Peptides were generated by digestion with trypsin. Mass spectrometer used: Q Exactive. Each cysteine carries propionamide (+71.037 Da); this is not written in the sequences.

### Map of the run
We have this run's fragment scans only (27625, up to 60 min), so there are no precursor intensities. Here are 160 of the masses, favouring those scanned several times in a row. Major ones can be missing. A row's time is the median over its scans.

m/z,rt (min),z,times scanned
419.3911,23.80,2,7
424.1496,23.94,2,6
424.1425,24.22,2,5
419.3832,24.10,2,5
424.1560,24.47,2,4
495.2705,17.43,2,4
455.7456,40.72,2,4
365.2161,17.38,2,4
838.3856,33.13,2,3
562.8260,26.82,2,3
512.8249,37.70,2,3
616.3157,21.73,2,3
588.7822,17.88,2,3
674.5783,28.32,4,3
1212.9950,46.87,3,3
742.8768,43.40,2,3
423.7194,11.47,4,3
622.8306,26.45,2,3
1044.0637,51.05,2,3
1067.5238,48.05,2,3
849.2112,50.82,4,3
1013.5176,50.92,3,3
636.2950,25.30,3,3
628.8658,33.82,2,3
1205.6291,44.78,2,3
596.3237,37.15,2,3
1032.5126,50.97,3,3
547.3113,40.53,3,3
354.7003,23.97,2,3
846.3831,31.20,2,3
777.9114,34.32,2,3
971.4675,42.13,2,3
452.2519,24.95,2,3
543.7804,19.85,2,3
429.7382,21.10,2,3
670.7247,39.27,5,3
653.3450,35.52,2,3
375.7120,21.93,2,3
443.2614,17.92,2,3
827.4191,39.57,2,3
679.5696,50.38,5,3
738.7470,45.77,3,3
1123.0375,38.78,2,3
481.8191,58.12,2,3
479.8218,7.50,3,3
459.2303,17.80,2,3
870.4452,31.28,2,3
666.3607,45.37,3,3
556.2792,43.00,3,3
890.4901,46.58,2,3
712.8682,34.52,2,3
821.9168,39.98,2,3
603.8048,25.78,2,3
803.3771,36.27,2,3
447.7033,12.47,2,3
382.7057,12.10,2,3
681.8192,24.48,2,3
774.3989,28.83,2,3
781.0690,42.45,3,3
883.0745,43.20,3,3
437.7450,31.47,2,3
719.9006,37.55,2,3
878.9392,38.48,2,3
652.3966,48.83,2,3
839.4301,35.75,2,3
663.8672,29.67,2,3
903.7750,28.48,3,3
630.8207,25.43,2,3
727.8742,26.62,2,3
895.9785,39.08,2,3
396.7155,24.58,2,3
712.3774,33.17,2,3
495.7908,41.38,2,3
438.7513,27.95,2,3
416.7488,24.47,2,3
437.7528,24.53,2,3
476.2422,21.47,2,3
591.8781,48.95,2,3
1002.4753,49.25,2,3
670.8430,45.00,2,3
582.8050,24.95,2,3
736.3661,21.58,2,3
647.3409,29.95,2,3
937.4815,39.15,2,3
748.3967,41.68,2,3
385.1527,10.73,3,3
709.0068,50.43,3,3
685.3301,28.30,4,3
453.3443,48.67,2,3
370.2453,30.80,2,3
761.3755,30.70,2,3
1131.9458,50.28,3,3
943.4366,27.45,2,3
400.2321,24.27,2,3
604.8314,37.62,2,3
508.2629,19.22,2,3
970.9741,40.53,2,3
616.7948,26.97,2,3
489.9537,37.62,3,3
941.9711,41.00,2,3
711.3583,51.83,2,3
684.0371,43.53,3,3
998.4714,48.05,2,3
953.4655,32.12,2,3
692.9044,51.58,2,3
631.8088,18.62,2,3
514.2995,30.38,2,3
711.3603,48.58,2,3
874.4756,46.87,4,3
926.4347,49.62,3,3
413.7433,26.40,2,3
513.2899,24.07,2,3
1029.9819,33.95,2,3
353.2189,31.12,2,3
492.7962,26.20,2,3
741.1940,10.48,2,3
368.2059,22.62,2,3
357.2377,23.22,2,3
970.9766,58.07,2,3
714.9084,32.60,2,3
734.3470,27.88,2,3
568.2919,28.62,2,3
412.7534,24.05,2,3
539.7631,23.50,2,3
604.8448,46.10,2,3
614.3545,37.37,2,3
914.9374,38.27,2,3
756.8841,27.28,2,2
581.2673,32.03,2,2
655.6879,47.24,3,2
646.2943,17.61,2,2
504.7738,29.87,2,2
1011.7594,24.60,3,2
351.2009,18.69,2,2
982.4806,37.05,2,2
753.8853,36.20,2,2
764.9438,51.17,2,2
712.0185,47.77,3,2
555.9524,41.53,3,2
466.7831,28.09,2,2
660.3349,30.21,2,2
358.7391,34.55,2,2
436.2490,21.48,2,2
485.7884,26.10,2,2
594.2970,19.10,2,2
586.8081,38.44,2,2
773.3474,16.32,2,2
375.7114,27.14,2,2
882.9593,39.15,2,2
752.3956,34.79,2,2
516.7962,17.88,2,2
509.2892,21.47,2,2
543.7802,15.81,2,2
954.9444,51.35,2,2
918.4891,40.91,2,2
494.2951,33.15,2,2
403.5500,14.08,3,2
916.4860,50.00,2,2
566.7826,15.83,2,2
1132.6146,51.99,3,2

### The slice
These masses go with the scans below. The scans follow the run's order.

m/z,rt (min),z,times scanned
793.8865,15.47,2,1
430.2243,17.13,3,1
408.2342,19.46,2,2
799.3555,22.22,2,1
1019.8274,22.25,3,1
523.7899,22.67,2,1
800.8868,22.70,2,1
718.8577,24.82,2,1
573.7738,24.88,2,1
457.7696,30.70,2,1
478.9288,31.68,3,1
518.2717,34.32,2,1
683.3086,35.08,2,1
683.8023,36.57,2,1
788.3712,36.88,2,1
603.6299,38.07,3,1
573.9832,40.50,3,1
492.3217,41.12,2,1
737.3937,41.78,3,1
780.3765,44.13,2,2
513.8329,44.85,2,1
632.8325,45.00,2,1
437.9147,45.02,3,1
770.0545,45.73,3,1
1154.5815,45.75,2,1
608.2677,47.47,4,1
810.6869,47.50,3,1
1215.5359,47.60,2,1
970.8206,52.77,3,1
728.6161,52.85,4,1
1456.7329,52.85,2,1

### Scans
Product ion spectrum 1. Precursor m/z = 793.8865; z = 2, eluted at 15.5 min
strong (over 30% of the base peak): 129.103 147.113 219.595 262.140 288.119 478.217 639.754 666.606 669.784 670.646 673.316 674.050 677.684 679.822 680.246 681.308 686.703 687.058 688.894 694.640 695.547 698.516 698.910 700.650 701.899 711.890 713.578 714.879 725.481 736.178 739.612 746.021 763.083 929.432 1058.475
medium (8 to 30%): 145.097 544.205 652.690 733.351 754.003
Assignment: TADIKEHTNVTDDK
Certainty: good
Labelled peaks:
147.113	y1
262.140	y2
478.217	y4
929.432	y8
1058.475	y9
288.119	b3
129.103	y1-H2O
673.316	y6-H2O
145.097	a2

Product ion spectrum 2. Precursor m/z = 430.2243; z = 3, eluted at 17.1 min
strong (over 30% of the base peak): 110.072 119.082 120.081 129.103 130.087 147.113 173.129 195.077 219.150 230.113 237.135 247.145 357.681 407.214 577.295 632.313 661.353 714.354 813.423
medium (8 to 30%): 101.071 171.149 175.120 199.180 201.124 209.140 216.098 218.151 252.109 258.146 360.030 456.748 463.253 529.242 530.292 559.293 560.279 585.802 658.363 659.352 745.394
Assignment: TQFVVHNTSQK
Certainty: good
Labelled peaks:
147.113	y1
463.253	y4
577.295	y5
714.354	y6
357.681	y6^2
813.423	y7
407.214	y7^2
456.748	y8^2
230.113	b2
129.103	y1-H2O
130.087	y1-NH3
258.146	y2-NH3
585.802	y10-NH3^2
209.140	internal VH-CO
216.098	internal NT
219.150	internal FV-CO
237.135	internal VH
247.145	internal FV
252.109	internal HN
101.071	immonium Q
110.072	immonium H
120.081	immonium F

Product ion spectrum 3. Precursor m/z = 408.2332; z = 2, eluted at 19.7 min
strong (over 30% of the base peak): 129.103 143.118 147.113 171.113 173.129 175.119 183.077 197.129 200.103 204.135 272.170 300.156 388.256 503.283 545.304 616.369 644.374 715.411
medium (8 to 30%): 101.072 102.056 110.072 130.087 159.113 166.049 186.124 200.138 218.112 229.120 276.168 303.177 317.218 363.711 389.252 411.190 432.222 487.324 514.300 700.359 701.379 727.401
Assignment: AQIDAIGK
Certainty: good
Labelled peaks:
147.113	y1
204.135	y2
317.218	y3
388.256	y4
503.283	y5
616.369	y6
200.103	b2
129.103	y1-H2O
130.087	y1-NH3
186.124	y2-H2O
727.401	y7-NH3
363.711	y7-H2O^2
183.077	b2-NH3
411.190	b4-NH3
300.156	internal IDA
101.072	immonium Q

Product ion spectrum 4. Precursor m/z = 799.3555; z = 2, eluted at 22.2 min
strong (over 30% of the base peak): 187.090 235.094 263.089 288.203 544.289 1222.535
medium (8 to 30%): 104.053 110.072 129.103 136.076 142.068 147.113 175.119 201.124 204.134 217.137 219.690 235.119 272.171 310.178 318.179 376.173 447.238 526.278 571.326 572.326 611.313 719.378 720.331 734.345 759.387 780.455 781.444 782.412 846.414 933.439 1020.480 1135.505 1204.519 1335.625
Assignment: MMLSDSSSNTPHYK
Certainty: firm
Labelled peaks:
147.113	y1
310.178	y2
447.238	y3
544.289	y4
759.387	y6
846.414	y7
933.439	y8
1020.480	y9
1135.505	y10
1222.535	y11
1335.625	y12
263.089	b2
376.173	b3
129.103	y1-H2O
526.278	y4-H2O
1204.519	y11-H2O
235.094	a2
201.124	internal LS
235.119	internal PH
104.053	immonium M
110.072	immonium H
136.076	immonium Y

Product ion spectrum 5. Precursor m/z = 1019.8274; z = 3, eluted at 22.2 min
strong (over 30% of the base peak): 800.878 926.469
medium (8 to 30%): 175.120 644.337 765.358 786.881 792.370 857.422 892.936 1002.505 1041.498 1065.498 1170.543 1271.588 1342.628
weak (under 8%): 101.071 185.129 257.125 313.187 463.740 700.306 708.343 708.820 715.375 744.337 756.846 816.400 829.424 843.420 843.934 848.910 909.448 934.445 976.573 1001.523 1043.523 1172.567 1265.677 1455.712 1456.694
Assignment: none found

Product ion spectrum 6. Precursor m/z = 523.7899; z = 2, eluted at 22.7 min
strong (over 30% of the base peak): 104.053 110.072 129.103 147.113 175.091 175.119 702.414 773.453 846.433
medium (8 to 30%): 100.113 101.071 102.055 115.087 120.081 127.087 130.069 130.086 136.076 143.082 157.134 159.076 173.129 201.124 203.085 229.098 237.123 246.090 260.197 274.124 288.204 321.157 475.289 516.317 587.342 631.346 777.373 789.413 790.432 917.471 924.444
Assignment: AAMAGAVNTLK
Certainty: firm
Labelled peaks:
147.113	y1
260.197	y2
475.289	y4
702.414	y7
773.453	y8
143.082	b2
274.124	b3
129.103	y1-H2O
130.086	y1-NH3
115.087	a2
104.053	immonium M
Apparently also in the isolation window: MAGSADVEIR, 2+, precursor 524.76. Ions: y1 175.119, b2 203.085, y2 288.204, y4 516.317, y5 631.346, y7 789.413, y8 846.433, y9 917.471

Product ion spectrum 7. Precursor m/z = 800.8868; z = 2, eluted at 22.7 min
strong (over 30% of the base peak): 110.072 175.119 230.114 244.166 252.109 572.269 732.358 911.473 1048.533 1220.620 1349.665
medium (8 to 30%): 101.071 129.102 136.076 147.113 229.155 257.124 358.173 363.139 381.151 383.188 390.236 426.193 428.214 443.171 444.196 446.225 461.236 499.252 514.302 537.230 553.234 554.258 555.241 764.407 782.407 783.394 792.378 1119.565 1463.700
Assignment: HNETAHFQQFVSR
Certainty: firm
Labelled peaks:
175.119	y1
764.407	y6
911.473	y7
1048.533	y8
1119.565	y9
1220.620	y10
1349.665	y11
1463.700	y12
732.358	y12^2
252.109	b2
381.151	b3
553.234	b5
363.139	b3-H2O
792.378	p-NH3^2
257.124	internal QQ
101.071	immonium Q
110.072	immonium H

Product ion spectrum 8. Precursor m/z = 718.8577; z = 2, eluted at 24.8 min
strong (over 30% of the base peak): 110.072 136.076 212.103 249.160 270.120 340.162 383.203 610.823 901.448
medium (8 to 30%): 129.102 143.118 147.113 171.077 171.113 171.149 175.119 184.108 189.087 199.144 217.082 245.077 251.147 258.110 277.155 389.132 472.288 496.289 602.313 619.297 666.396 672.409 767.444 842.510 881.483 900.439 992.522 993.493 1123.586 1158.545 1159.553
Assignment: TDPNQNTGIIIHN
Certainty: firm
Labelled peaks:
270.120	y2
383.203	y3
496.289	y4
666.396	y6
767.444	y7
881.483	y8
1123.586	y10
610.823	y11^2
217.082	b2
992.522	y9-NH3
602.313	y11-NH3^2
189.087	a2
143.118	internal GI-CO
171.113	internal GI
184.108	internal PN-CO
212.103	internal PN
340.162	internal PNQ
110.072	immonium H

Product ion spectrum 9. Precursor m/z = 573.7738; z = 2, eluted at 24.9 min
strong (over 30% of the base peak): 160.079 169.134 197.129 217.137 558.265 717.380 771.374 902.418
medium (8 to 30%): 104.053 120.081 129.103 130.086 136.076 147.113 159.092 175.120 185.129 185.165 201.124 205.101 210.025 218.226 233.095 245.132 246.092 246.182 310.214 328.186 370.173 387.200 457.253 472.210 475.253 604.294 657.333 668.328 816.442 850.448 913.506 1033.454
Assignment: IMMNVGNPDR
Certainty: firm
Labelled peaks:
175.120	y1
387.200	y3
558.265	y5
657.333	y6
771.374	y7
902.418	y8
1033.454	y9
245.132	b2
370.173	y3-NH3
472.210	b4-H2O
217.137	a2
104.053	immonium M

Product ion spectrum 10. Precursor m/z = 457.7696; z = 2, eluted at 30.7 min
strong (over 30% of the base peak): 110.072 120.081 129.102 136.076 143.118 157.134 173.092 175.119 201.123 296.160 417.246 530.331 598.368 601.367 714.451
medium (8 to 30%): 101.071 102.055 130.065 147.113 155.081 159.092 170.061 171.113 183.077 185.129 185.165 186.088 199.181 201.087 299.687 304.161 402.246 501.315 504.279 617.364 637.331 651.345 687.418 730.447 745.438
Assignment: EALALIER
Certainty: firm
Labelled peaks:
175.119	y1
304.161	y2
417.246	y3
530.331	y4
601.367	y5
714.451	y6
201.087	b2
183.077	b2-H2O
296.160	b3-H2O
102.055	a1
173.092	a2

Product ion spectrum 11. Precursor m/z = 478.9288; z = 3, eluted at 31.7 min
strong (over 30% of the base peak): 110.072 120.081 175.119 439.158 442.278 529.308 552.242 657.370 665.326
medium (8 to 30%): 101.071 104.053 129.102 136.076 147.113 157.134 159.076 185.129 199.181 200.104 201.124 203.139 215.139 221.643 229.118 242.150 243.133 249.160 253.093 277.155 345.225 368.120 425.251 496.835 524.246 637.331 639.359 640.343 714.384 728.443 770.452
Assignment: HDDALILQSPGLR
Certainty: firm
Labelled peaks:
175.119	y1
345.225	y3
442.278	y4
221.643	y4^2
529.308	y5
657.370	y6
770.452	y7
253.093	b2
368.120	b3
439.158	b4
552.242	b5
665.326	b6
425.251	y4-NH3
639.359	y6-H2O
640.343	y6-NH3
524.246	a5
637.331	a6
157.134	internal AL-CO
185.129	internal AL
242.150	internal LQ
101.071	immonium Q
110.072	immonium H

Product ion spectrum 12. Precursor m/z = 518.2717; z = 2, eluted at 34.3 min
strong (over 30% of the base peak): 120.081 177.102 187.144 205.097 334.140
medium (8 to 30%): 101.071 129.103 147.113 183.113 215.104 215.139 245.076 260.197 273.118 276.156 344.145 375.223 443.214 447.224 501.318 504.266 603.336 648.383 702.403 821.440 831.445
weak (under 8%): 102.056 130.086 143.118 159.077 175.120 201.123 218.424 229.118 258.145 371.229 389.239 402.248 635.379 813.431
Assignment: GFEVVDEIK
Certainty: firm
Labelled peaks:
147.113	y1
260.197	y2
389.239	y3
504.266	y4
603.336	y5
702.403	y6
831.445	y7
205.097	b2
334.140	b3
129.103	y1-H2O
130.086	y1-NH3
371.229	y3-H2O
813.431	y7-H2O
177.102	a2
201.123	internal EV-CO
215.104	internal VD
229.118	internal EV
245.076	internal DE
344.145	internal VDE
443.214	internal EVVD
102.056	immonium E
120.081	immonium F

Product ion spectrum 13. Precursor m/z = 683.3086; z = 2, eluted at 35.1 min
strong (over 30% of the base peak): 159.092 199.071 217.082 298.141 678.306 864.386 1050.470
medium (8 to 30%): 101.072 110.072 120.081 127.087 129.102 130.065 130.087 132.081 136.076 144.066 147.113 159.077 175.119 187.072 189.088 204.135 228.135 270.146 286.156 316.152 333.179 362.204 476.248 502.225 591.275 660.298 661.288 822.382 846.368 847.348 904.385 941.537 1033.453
Assignment: DTVWWSDNGTGK
Certainty: firm
Labelled peaks:
147.113	y1
204.135	y2
362.204	y4
476.248	y5
591.275	y6
678.306	y7
864.386	y8
1050.470	y9
217.082	b2
316.152	b3
129.102	y1-H2O
130.087	y1-NH3
660.298	y7-H2O
846.368	y8-H2O
199.071	b2-H2O
298.141	b3-H2O
189.088	a2
159.077	internal GT
286.156	internal VW
159.092	immonium W

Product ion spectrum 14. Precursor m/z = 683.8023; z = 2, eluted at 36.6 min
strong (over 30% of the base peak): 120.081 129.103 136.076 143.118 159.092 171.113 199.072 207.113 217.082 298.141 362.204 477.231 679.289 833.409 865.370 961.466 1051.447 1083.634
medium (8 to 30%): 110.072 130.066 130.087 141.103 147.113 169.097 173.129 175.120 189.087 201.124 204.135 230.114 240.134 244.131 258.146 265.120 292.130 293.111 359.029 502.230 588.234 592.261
Compared with scan 13, this peptide measures about 0.99 Da heavier. Recurring here: that scan's b2, y1, y2 and y4. Shifted by that mass: scan 13's y5 to 477.231, y6 to 592.261, y7 to 679.289, y8 to 865.370, y9 to 1051.447.
Assignment: DTVWWSDN[Deamidated]GTGK
Certainty: firm
Labelled peaks:
147.113	y1
204.135	y2
362.204	y4
477.231	y5
592.261	y6
679.289	y7
865.370	y8
1051.447	y9
217.082	b2
502.230	b4
129.103	y1-H2O
130.087	y1-NH3
199.072	b2-H2O
298.141	b3-H2O
189.087	a2
173.129	internal TV-CO
201.124	internal TV
159.092	immonium W

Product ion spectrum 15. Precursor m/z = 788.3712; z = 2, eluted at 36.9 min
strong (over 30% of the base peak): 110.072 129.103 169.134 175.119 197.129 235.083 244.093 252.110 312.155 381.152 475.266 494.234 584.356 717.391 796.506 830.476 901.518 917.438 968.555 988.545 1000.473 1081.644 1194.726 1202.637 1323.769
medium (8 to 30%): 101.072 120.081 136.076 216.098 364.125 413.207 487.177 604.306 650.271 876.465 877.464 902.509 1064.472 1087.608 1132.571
Assignment: PVDTVM[Oxidation]GPLSWDDK
Certainty: good
Labelled peaks:
917.438	y8
1064.472	y9
197.129	b2
312.155	b3
413.207	b4
129.103	y1-H2O
1000.473	y9-CH4SO
169.134	a2

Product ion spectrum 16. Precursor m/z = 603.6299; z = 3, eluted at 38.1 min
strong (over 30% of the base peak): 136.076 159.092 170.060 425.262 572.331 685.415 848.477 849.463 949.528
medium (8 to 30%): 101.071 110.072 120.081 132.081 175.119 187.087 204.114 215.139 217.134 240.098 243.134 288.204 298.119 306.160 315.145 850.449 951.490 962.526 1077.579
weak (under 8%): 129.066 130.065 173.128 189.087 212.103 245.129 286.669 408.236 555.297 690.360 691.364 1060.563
Assignment: WQTSDNQTYIFHLR
Certainty: firm
Labelled peaks:
175.119	y1
288.204	y2
425.262	y3
572.331	y4
286.669	y4^2
685.415	y5
848.477	y6
949.528	y7
1077.579	y8
315.145	b2
408.236	y3-NH3
1060.563	y8-NH3
298.119	b2-NH3
189.087	internal TS
101.071	immonium Q
110.072	immonium H
120.081	immonium F
136.076	immonium Y
159.092	immonium W

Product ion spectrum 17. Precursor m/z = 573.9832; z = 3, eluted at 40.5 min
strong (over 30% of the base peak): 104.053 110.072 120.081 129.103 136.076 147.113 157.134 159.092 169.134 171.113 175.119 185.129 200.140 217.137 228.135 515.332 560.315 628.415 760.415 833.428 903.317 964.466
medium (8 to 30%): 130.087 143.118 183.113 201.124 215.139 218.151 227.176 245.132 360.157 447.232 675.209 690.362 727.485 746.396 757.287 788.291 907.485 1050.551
Assignment: INLSELGPHADELLAK
Certainty: good
Labelled peaks:
147.113	y1
218.151	y2
1050.551	y10
690.362	y13^2
228.135	b2
129.103	y1-H2O
130.087	y1-NH3
201.124	y2-NH3
200.140	a2
110.072	immonium H

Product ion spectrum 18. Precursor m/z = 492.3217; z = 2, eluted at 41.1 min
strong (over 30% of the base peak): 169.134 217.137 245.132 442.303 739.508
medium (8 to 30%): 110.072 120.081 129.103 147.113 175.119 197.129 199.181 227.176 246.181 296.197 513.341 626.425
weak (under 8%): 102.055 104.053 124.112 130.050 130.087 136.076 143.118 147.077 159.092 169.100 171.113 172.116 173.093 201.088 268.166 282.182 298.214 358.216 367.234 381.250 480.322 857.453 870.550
Assignment: LMLLAPVVK
Certainty: firm
Labelled peaks:
147.113	y1
246.181	y2
442.303	y4
513.341	y5
626.425	y6
739.508	y7
870.550	y8
245.132	b2
358.216	b3
129.103	y1-H2O
130.087	y1-NH3
217.137	a2
169.134	internal PV-CO
197.129	internal PV
199.181	internal LL-CO
227.176	internal LL
268.166	internal APV
282.182	internal LAP
296.197	internal PVV
298.214	internal LLA
367.234	internal APVV
381.250	internal LAPV
104.053	immonium M

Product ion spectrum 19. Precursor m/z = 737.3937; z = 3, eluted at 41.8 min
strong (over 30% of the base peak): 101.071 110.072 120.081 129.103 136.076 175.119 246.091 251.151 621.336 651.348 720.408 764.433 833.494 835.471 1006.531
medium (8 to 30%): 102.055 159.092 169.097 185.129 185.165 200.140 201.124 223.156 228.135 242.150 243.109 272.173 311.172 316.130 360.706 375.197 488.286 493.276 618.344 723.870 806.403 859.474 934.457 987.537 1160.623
Assignment: HIEIQVLADGQGNAIYLAER
Certainty: firm
Labelled peaks:
175.119	y1
375.197	y3
488.286	y4
651.348	y5
764.433	y6
835.471	y7
1006.531	y9
251.151	b2
493.276	b4
621.336	b5
311.172	b5^2
720.408	b6
360.706	b6^2
833.494	b7
723.870	b14^2
223.156	a2
185.129	internal LA
200.140	internal QV-CO
228.135	internal QV
242.150	internal IQ
243.109	internal GQG
101.071	immonium Q
102.055	immonium E
110.072	immonium H
136.076	immonium Y

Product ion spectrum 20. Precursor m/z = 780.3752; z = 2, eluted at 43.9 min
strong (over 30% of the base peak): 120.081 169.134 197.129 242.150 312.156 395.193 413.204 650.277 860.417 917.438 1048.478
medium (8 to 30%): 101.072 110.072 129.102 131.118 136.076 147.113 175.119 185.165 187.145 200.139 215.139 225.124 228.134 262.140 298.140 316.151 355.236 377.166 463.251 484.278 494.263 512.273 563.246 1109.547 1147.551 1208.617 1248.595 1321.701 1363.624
Compared with scan 15, the neutral mass is about 15.99 Da lighter. Recurring here: scan 15's b2, b3, b4 and y8. Shifted by that mass: scan 15's y9 to 1048.478.
Assignment: PVDTVMGPLSWDDK
Certainty: firm
Labelled peaks:
147.113	y1
262.140	y2
377.166	y3
563.246	y4
650.277	y5
860.417	y7
917.438	y8
1048.478	y9
1147.551	y10
1248.595	y11
1363.624	y12
197.129	b2
312.156	b3
413.204	b4
512.273	b5
129.102	y1-H2O
395.193	b4-H2O
494.263	b5-H2O
169.134	a2
484.278	a5
298.140	internal VDT-H2O
316.151	internal VDT

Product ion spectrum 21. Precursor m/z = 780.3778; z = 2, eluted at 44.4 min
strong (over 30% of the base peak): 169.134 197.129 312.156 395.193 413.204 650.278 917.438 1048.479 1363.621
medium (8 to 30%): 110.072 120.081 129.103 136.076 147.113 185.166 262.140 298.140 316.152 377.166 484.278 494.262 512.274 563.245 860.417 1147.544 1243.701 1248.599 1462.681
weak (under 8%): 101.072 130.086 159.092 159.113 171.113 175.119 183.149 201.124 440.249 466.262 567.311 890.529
Same precursor as scan 20. Recurring here: scan 20's y4, y5, y7, y8, y9, y10, y11 and y12.
Assignment: PVDTVMGPLSWDDK
Certainty: firm
Labelled peaks:
147.113	y1
262.140	y2
377.166	y3
563.245	y4
650.278	y5
860.417	y7
917.438	y8
1048.479	y9
1147.544	y10
1248.599	y11
1363.621	y12
1462.681	y13
197.129	b2
312.156	b3
413.204	b4
512.274	b5
129.103	y1-H2O
130.086	y1-NH3
395.193	b4-H2O
494.262	b5-H2O
169.134	a2
484.278	a5
201.124	internal TV
298.140	internal VDT-H2O
316.152	internal VDT
159.092	immonium W

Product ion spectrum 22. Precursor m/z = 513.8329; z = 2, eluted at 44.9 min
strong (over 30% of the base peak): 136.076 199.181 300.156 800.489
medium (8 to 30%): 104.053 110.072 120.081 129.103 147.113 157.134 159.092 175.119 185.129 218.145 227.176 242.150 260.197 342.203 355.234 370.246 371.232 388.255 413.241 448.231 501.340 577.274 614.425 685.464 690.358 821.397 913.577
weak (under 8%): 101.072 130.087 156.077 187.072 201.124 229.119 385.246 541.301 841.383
Assignment: IDALQILLK
Certainty: firm
Labelled peaks:
147.113	y1
260.197	y2
614.425	y5
913.577	y8
229.119	b2
300.156	b3
413.241	b4
541.301	b5
129.103	y1-H2O
130.087	y1-NH3
201.124	a2
385.246	a4
355.234	internal LQI
101.072	immonium Q

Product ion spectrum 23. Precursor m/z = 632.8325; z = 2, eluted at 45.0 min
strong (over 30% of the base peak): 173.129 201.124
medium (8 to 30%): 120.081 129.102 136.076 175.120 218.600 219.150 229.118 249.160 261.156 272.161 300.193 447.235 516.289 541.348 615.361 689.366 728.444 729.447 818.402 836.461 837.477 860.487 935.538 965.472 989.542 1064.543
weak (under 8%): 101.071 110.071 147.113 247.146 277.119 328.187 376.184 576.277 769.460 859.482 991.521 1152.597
Assignment: TVVFELEWNK
Certainty: firm
Labelled peaks:
147.113	y1
261.156	y2
447.235	y3
576.277	y4
689.366	y5
818.402	y6
965.472	y7
1064.543	y8
201.124	b2
300.193	b3
129.102	y1-H2O
173.129	a2
219.150	internal VF-CO
247.146	internal VF
277.119	internal FE
376.184	internal VFE
120.081	immonium F

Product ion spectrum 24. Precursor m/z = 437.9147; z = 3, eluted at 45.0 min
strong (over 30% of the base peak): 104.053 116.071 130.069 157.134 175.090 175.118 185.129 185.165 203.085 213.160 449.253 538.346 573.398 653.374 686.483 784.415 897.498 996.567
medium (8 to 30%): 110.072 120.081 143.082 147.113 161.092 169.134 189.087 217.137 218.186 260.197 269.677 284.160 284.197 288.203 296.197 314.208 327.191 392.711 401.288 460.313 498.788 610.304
Assignment: MAIVLMDHLLR
Certainty: firm
Labelled peaks:
175.118	y1
288.203	y2
401.288	y3
538.346	y4
269.677	y4^2
653.374	y5
327.191	y5^2
784.415	y6
392.711	y6^2
897.498	y7
449.253	y7^2
996.567	y8
498.788	y8^2
203.085	b2
175.090	a2
157.134	internal AI-CO
185.129	internal AI
185.165	internal IV-CO
213.160	internal IV
284.197	internal AIV
104.053	immonium M
110.072	immonium H

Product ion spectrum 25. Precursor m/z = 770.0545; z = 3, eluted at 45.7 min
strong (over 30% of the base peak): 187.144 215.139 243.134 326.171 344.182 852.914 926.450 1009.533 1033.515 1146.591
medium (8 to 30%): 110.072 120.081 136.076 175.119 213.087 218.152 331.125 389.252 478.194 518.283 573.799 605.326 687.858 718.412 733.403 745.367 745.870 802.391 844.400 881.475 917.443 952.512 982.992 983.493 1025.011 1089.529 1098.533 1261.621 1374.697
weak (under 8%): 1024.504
Assignment: IETLFTNDLDHGAYISETLR
Certainty: firm
Labelled peaks:
175.119	y1
389.252	y3
605.326	y5
718.412	y6
881.475	y7
952.512	y8
1009.533	y9
1146.591	y10
573.799	y10^2
1261.621	y11
1374.697	y12
687.858	y12^2
745.367	y13^2
802.391	y14^2
852.914	y15^2
926.450	y16^2
982.992	y17^2
1033.515	y18^2
243.134	b2
344.182	b3
844.400	y15-NH3^2
1024.504	y18-H2O^2
1025.011	y18-NH3^2
1089.529	y19-NH3^2
326.171	b3-H2O
215.139	a2
331.125	internal TND
478.194	internal FTND
110.072	immonium H
120.081	immonium F
136.076	immonium Y
745.870	y13^2+i
983.493	y17^2+i

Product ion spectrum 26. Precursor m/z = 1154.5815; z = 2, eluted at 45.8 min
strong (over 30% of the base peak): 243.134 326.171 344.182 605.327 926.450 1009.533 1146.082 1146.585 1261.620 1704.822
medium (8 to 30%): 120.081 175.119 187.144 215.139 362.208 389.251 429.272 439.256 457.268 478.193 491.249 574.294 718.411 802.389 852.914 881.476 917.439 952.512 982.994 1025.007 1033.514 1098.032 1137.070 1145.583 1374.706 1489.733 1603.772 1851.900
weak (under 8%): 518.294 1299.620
Same neutral mass as scan 25, at another charge and at about the same time. Recurring here: scan 25's y10, y11, y12, y14^2, y15^2, y16^2, y17^2 and y18^2.
Assignment: IETLFTNDLDHGAYISETLR
Certainty: firm
Labelled peaks:
175.119	y1
389.251	y3
518.294	y4
605.327	y5
718.411	y6
881.476	y7
952.512	y8
1009.533	y9
1146.585	y10
1261.620	y11
1374.706	y12
1489.733	y13
1603.772	y14
802.389	y14^2
1704.822	y15
852.914	y15^2
1851.900	y16
926.450	y16^2
982.994	y17^2
1033.514	y18^2
1098.032	y19^2
243.134	b2
344.182	b3
457.268	b4
1299.620	b11
1025.007	y18-NH3^2
326.171	b3-H2O
439.256	b4-H2O
215.139	a2
429.272	a4
1145.583	p-H2O^2
362.208	internal TLF
478.193	internal FTND
491.249	internal ETLF
120.081	immonium F
1146.082	p-H2O^2+i

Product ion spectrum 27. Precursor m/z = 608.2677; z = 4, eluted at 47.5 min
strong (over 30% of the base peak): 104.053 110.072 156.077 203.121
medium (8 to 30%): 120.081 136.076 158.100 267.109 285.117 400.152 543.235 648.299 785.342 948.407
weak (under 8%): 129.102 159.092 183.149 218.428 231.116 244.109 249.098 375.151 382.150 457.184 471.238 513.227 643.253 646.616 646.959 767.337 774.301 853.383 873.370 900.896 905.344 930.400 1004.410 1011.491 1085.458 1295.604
Assignment: MVDFHGWMMPLHYGSQIDEH
Certainty: tentative
Next best: MVDFHGWMMPLHYGSQLDEH (tentative)
Mass alone cannot separate the I and L versions.
Labelled peaks for the leading candidate:
156.077	y1
285.117	y2
400.152	y3
513.227	y4
785.342	y7
948.407	y8
1085.458	y9
543.235	y9^2
1295.604	y11
648.299	y11^2
900.896	y15^2
646.616	y16^3
231.116	b2
873.370	b7
1004.410	b8
267.109	y2-H2O
767.337	y7-H2O
930.400	y8-H2O
203.121	a2
244.109	internal GW
375.151	internal GWM
457.184	internal DFHG
104.053	immonium M
110.072	immonium H
120.081	immonium F
136.076	immonium Y
159.092	immonium W

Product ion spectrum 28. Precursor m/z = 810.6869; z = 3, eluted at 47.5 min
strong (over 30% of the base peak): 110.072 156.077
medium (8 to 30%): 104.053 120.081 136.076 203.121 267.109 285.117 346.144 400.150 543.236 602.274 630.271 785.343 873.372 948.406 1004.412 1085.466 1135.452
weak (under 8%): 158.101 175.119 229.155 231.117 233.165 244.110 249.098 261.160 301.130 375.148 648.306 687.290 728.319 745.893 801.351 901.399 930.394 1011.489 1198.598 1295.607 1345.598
Assignment: MVDFHGWMMPLHYGSQIDEH
Certainty: tentative
Next best: MVDFHGWMMPLHYGSQLDEH (tentative)
Mass alone cannot separate the I and L versions.
Labelled peaks for the leading candidate:
156.077	y1
285.117	y2
400.150	y3
728.319	y6
785.343	y7
948.406	y8
1085.466	y9
543.236	y9^2
1295.607	y11
648.306	y11^2
231.117	b2
346.144	b3
630.271	b5
687.290	b6
873.372	b7
1004.412	b8
1135.452	b9
1345.598	b11
267.109	y2-H2O
930.394	y8-H2O
203.121	a2
602.274	a5
244.110	internal GW
301.130	internal HY
375.148	internal GWM
104.053	immonium M
110.072	immonium H
120.081	immonium F
136.076	immonium Y

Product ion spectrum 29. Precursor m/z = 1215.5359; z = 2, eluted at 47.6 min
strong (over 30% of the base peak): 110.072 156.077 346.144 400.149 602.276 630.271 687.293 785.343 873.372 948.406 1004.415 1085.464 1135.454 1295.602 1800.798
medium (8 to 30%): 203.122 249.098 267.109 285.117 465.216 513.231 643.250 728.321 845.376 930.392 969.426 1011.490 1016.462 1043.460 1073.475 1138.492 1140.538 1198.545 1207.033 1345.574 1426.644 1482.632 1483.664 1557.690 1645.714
Assignment: MVDFHGWMMPLHYGSQIDEH
Certainty: tentative
Next best: MVDFHGWMMPLHYGSQLDEH (tentative)
Mass alone cannot separate the I and L versions.
Labelled peaks for the leading candidate:
156.077	y1
285.117	y2
400.149	y3
513.231	y4
728.321	y6
785.343	y7
948.406	y8
1085.464	y9
1198.545	y10
1295.602	y11
1426.644	y12
1557.690	y13
1800.798	y15
969.426	y16^2
346.144	b3
630.271	b5
687.293	b6
873.372	b7
1004.415	b8
1135.454	b9
1645.714	b13
1073.475	b18^2
267.109	y2-H2O
930.392	y8-H2O
203.122	a2
602.276	a5
845.376	a7
110.072	immonium H

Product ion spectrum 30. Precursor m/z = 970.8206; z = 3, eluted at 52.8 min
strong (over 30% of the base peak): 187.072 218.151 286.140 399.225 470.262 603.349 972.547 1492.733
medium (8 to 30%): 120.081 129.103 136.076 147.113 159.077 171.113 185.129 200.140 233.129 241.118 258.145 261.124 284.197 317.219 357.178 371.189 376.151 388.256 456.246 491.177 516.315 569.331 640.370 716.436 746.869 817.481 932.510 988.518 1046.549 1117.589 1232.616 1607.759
Assignment: DAVIAVASNFTTLDPYDANDTLSQAVAK
Certainty: firm
Labelled peaks:
147.113	y1
218.151	y2
317.219	y3
388.256	y4
516.315	y5
603.349	y6
716.436	y7
817.481	y8
932.510	y9
1046.549	y10
1117.589	y11
1232.616	y12
1492.733	y14
746.869	y14^2
1607.759	y15
187.072	b2
286.140	b3
399.225	b4
470.262	b5
569.331	b6
640.370	b7
988.518	b10
129.103	y1-H2O
200.140	y2-H2O
159.077	a2
258.145	a3
171.113	internal AV
185.129	internal IA
233.129	internal PY-CO
261.124	internal PY
284.197	internal AVI
376.151	internal DPY
491.177	internal DPYD
120.081	immonium F
136.076	immonium Y

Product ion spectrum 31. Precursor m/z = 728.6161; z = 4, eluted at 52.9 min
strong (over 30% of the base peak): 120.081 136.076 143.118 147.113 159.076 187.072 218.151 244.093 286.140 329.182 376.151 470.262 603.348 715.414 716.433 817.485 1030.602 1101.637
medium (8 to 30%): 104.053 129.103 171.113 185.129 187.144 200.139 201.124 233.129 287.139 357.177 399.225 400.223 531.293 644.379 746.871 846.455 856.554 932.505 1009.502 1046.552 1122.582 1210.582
Assignment: DAVIAVASNFTTLDPYDANDTLSQAVAK selected as M+1
Certainty: good
Labelled peaks:
147.113	y1
218.151	y2
603.348	y6
716.433	y7
817.485	y8
932.505	y9
1046.552	y10
746.871	y14^2
187.072	b2
286.140	b3
399.225	b4
470.262	b5
129.103	y1-H2O
200.139	y2-H2O
201.124	y2-NH3
159.076	a2
143.118	internal AV-CO
171.113	internal AV
185.129	internal IA
329.182	internal LSQ
376.151	internal DPY
400.223	internal LSQA
120.081	immonium F
136.076	immonium Y

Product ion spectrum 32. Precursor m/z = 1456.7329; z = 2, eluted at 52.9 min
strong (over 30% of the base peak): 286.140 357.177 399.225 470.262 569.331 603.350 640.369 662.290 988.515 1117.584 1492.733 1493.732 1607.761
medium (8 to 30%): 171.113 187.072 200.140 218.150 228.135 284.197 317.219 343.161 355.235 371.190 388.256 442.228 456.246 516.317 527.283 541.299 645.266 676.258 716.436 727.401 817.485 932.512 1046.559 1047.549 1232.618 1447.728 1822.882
Assignment: DAVIAVASNFTTLDPYDANDTLSQAVAK selected as M+2
Certainty: firm
Labelled peaks:
218.150	y2
317.219	y3
388.256	y4
516.317	y5
603.350	y6
716.436	y7
817.485	y8
932.512	y9
1046.559	y10
1117.584	y11
1232.618	y12
1492.733	y14
1607.761	y15
187.072	b2
286.140	b3
399.225	b4
470.262	b5
569.331	b6
640.369	b7
727.401	b8
988.515	b10
200.140	y2-H2O
171.113	internal AV
284.197	internal AVI
355.235	internal AVIA
676.258	internal PYDAND
1493.732	y14+i

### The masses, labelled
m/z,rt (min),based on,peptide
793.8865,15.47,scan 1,TADIKEHTNVTDDK
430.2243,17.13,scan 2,TQFVVHNTSQK
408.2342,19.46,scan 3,AQIDAIGK
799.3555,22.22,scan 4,MMLSDSSSNTPHYK
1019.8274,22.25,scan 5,unknown
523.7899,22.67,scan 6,AAMAGAVNTLK
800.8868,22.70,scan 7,HNETAHFQQFVSR
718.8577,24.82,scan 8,TDPNQNTGIIIHN
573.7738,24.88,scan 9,IMMNVGNPDR
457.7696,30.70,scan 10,EALALIER
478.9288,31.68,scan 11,HDDALILQSPGLR
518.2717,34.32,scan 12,GFEVVDEIK
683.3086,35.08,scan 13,DTVWWSDNGTGK
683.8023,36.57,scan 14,DTVWWSDN[Deamidated]GTGK
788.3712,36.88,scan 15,PVDTVM[Oxidation]GPLSWDDK
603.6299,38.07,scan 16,WQTSDNQTYIFHLR
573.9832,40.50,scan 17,INLSELGPHADELLAK
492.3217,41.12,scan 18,LMLLAPVVK
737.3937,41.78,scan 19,HIEIQVLADGQGNAIYLAER
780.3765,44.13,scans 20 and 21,PVDTVMGPLSWDDK
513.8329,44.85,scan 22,IDALQILLK
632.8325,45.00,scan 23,TVVFELEWNK
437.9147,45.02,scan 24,MAIVLMDHLLR
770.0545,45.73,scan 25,IETLFTNDLDHGAYISETLR
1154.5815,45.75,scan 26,IETLFTNDLDHGAYISETLR
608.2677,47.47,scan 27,MVDFHGWMMPLHYGSQIDEH (I or L uncertain)
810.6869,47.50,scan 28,MVDFHGWMMPLHYGSQIDEH (I or L uncertain)
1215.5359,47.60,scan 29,MVDFHGWMMPLHYGSQIDEH (I or L uncertain)
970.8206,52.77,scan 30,DAVIAVASNFTTLDPYDANDTLSQAVAK
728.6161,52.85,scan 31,DAVIAVASNFTTLDPYDANDTLSQAVAK selected as M+1
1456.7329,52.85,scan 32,DAVIAVASNFTTLDPYDANDTLSQAVAK selected as M+2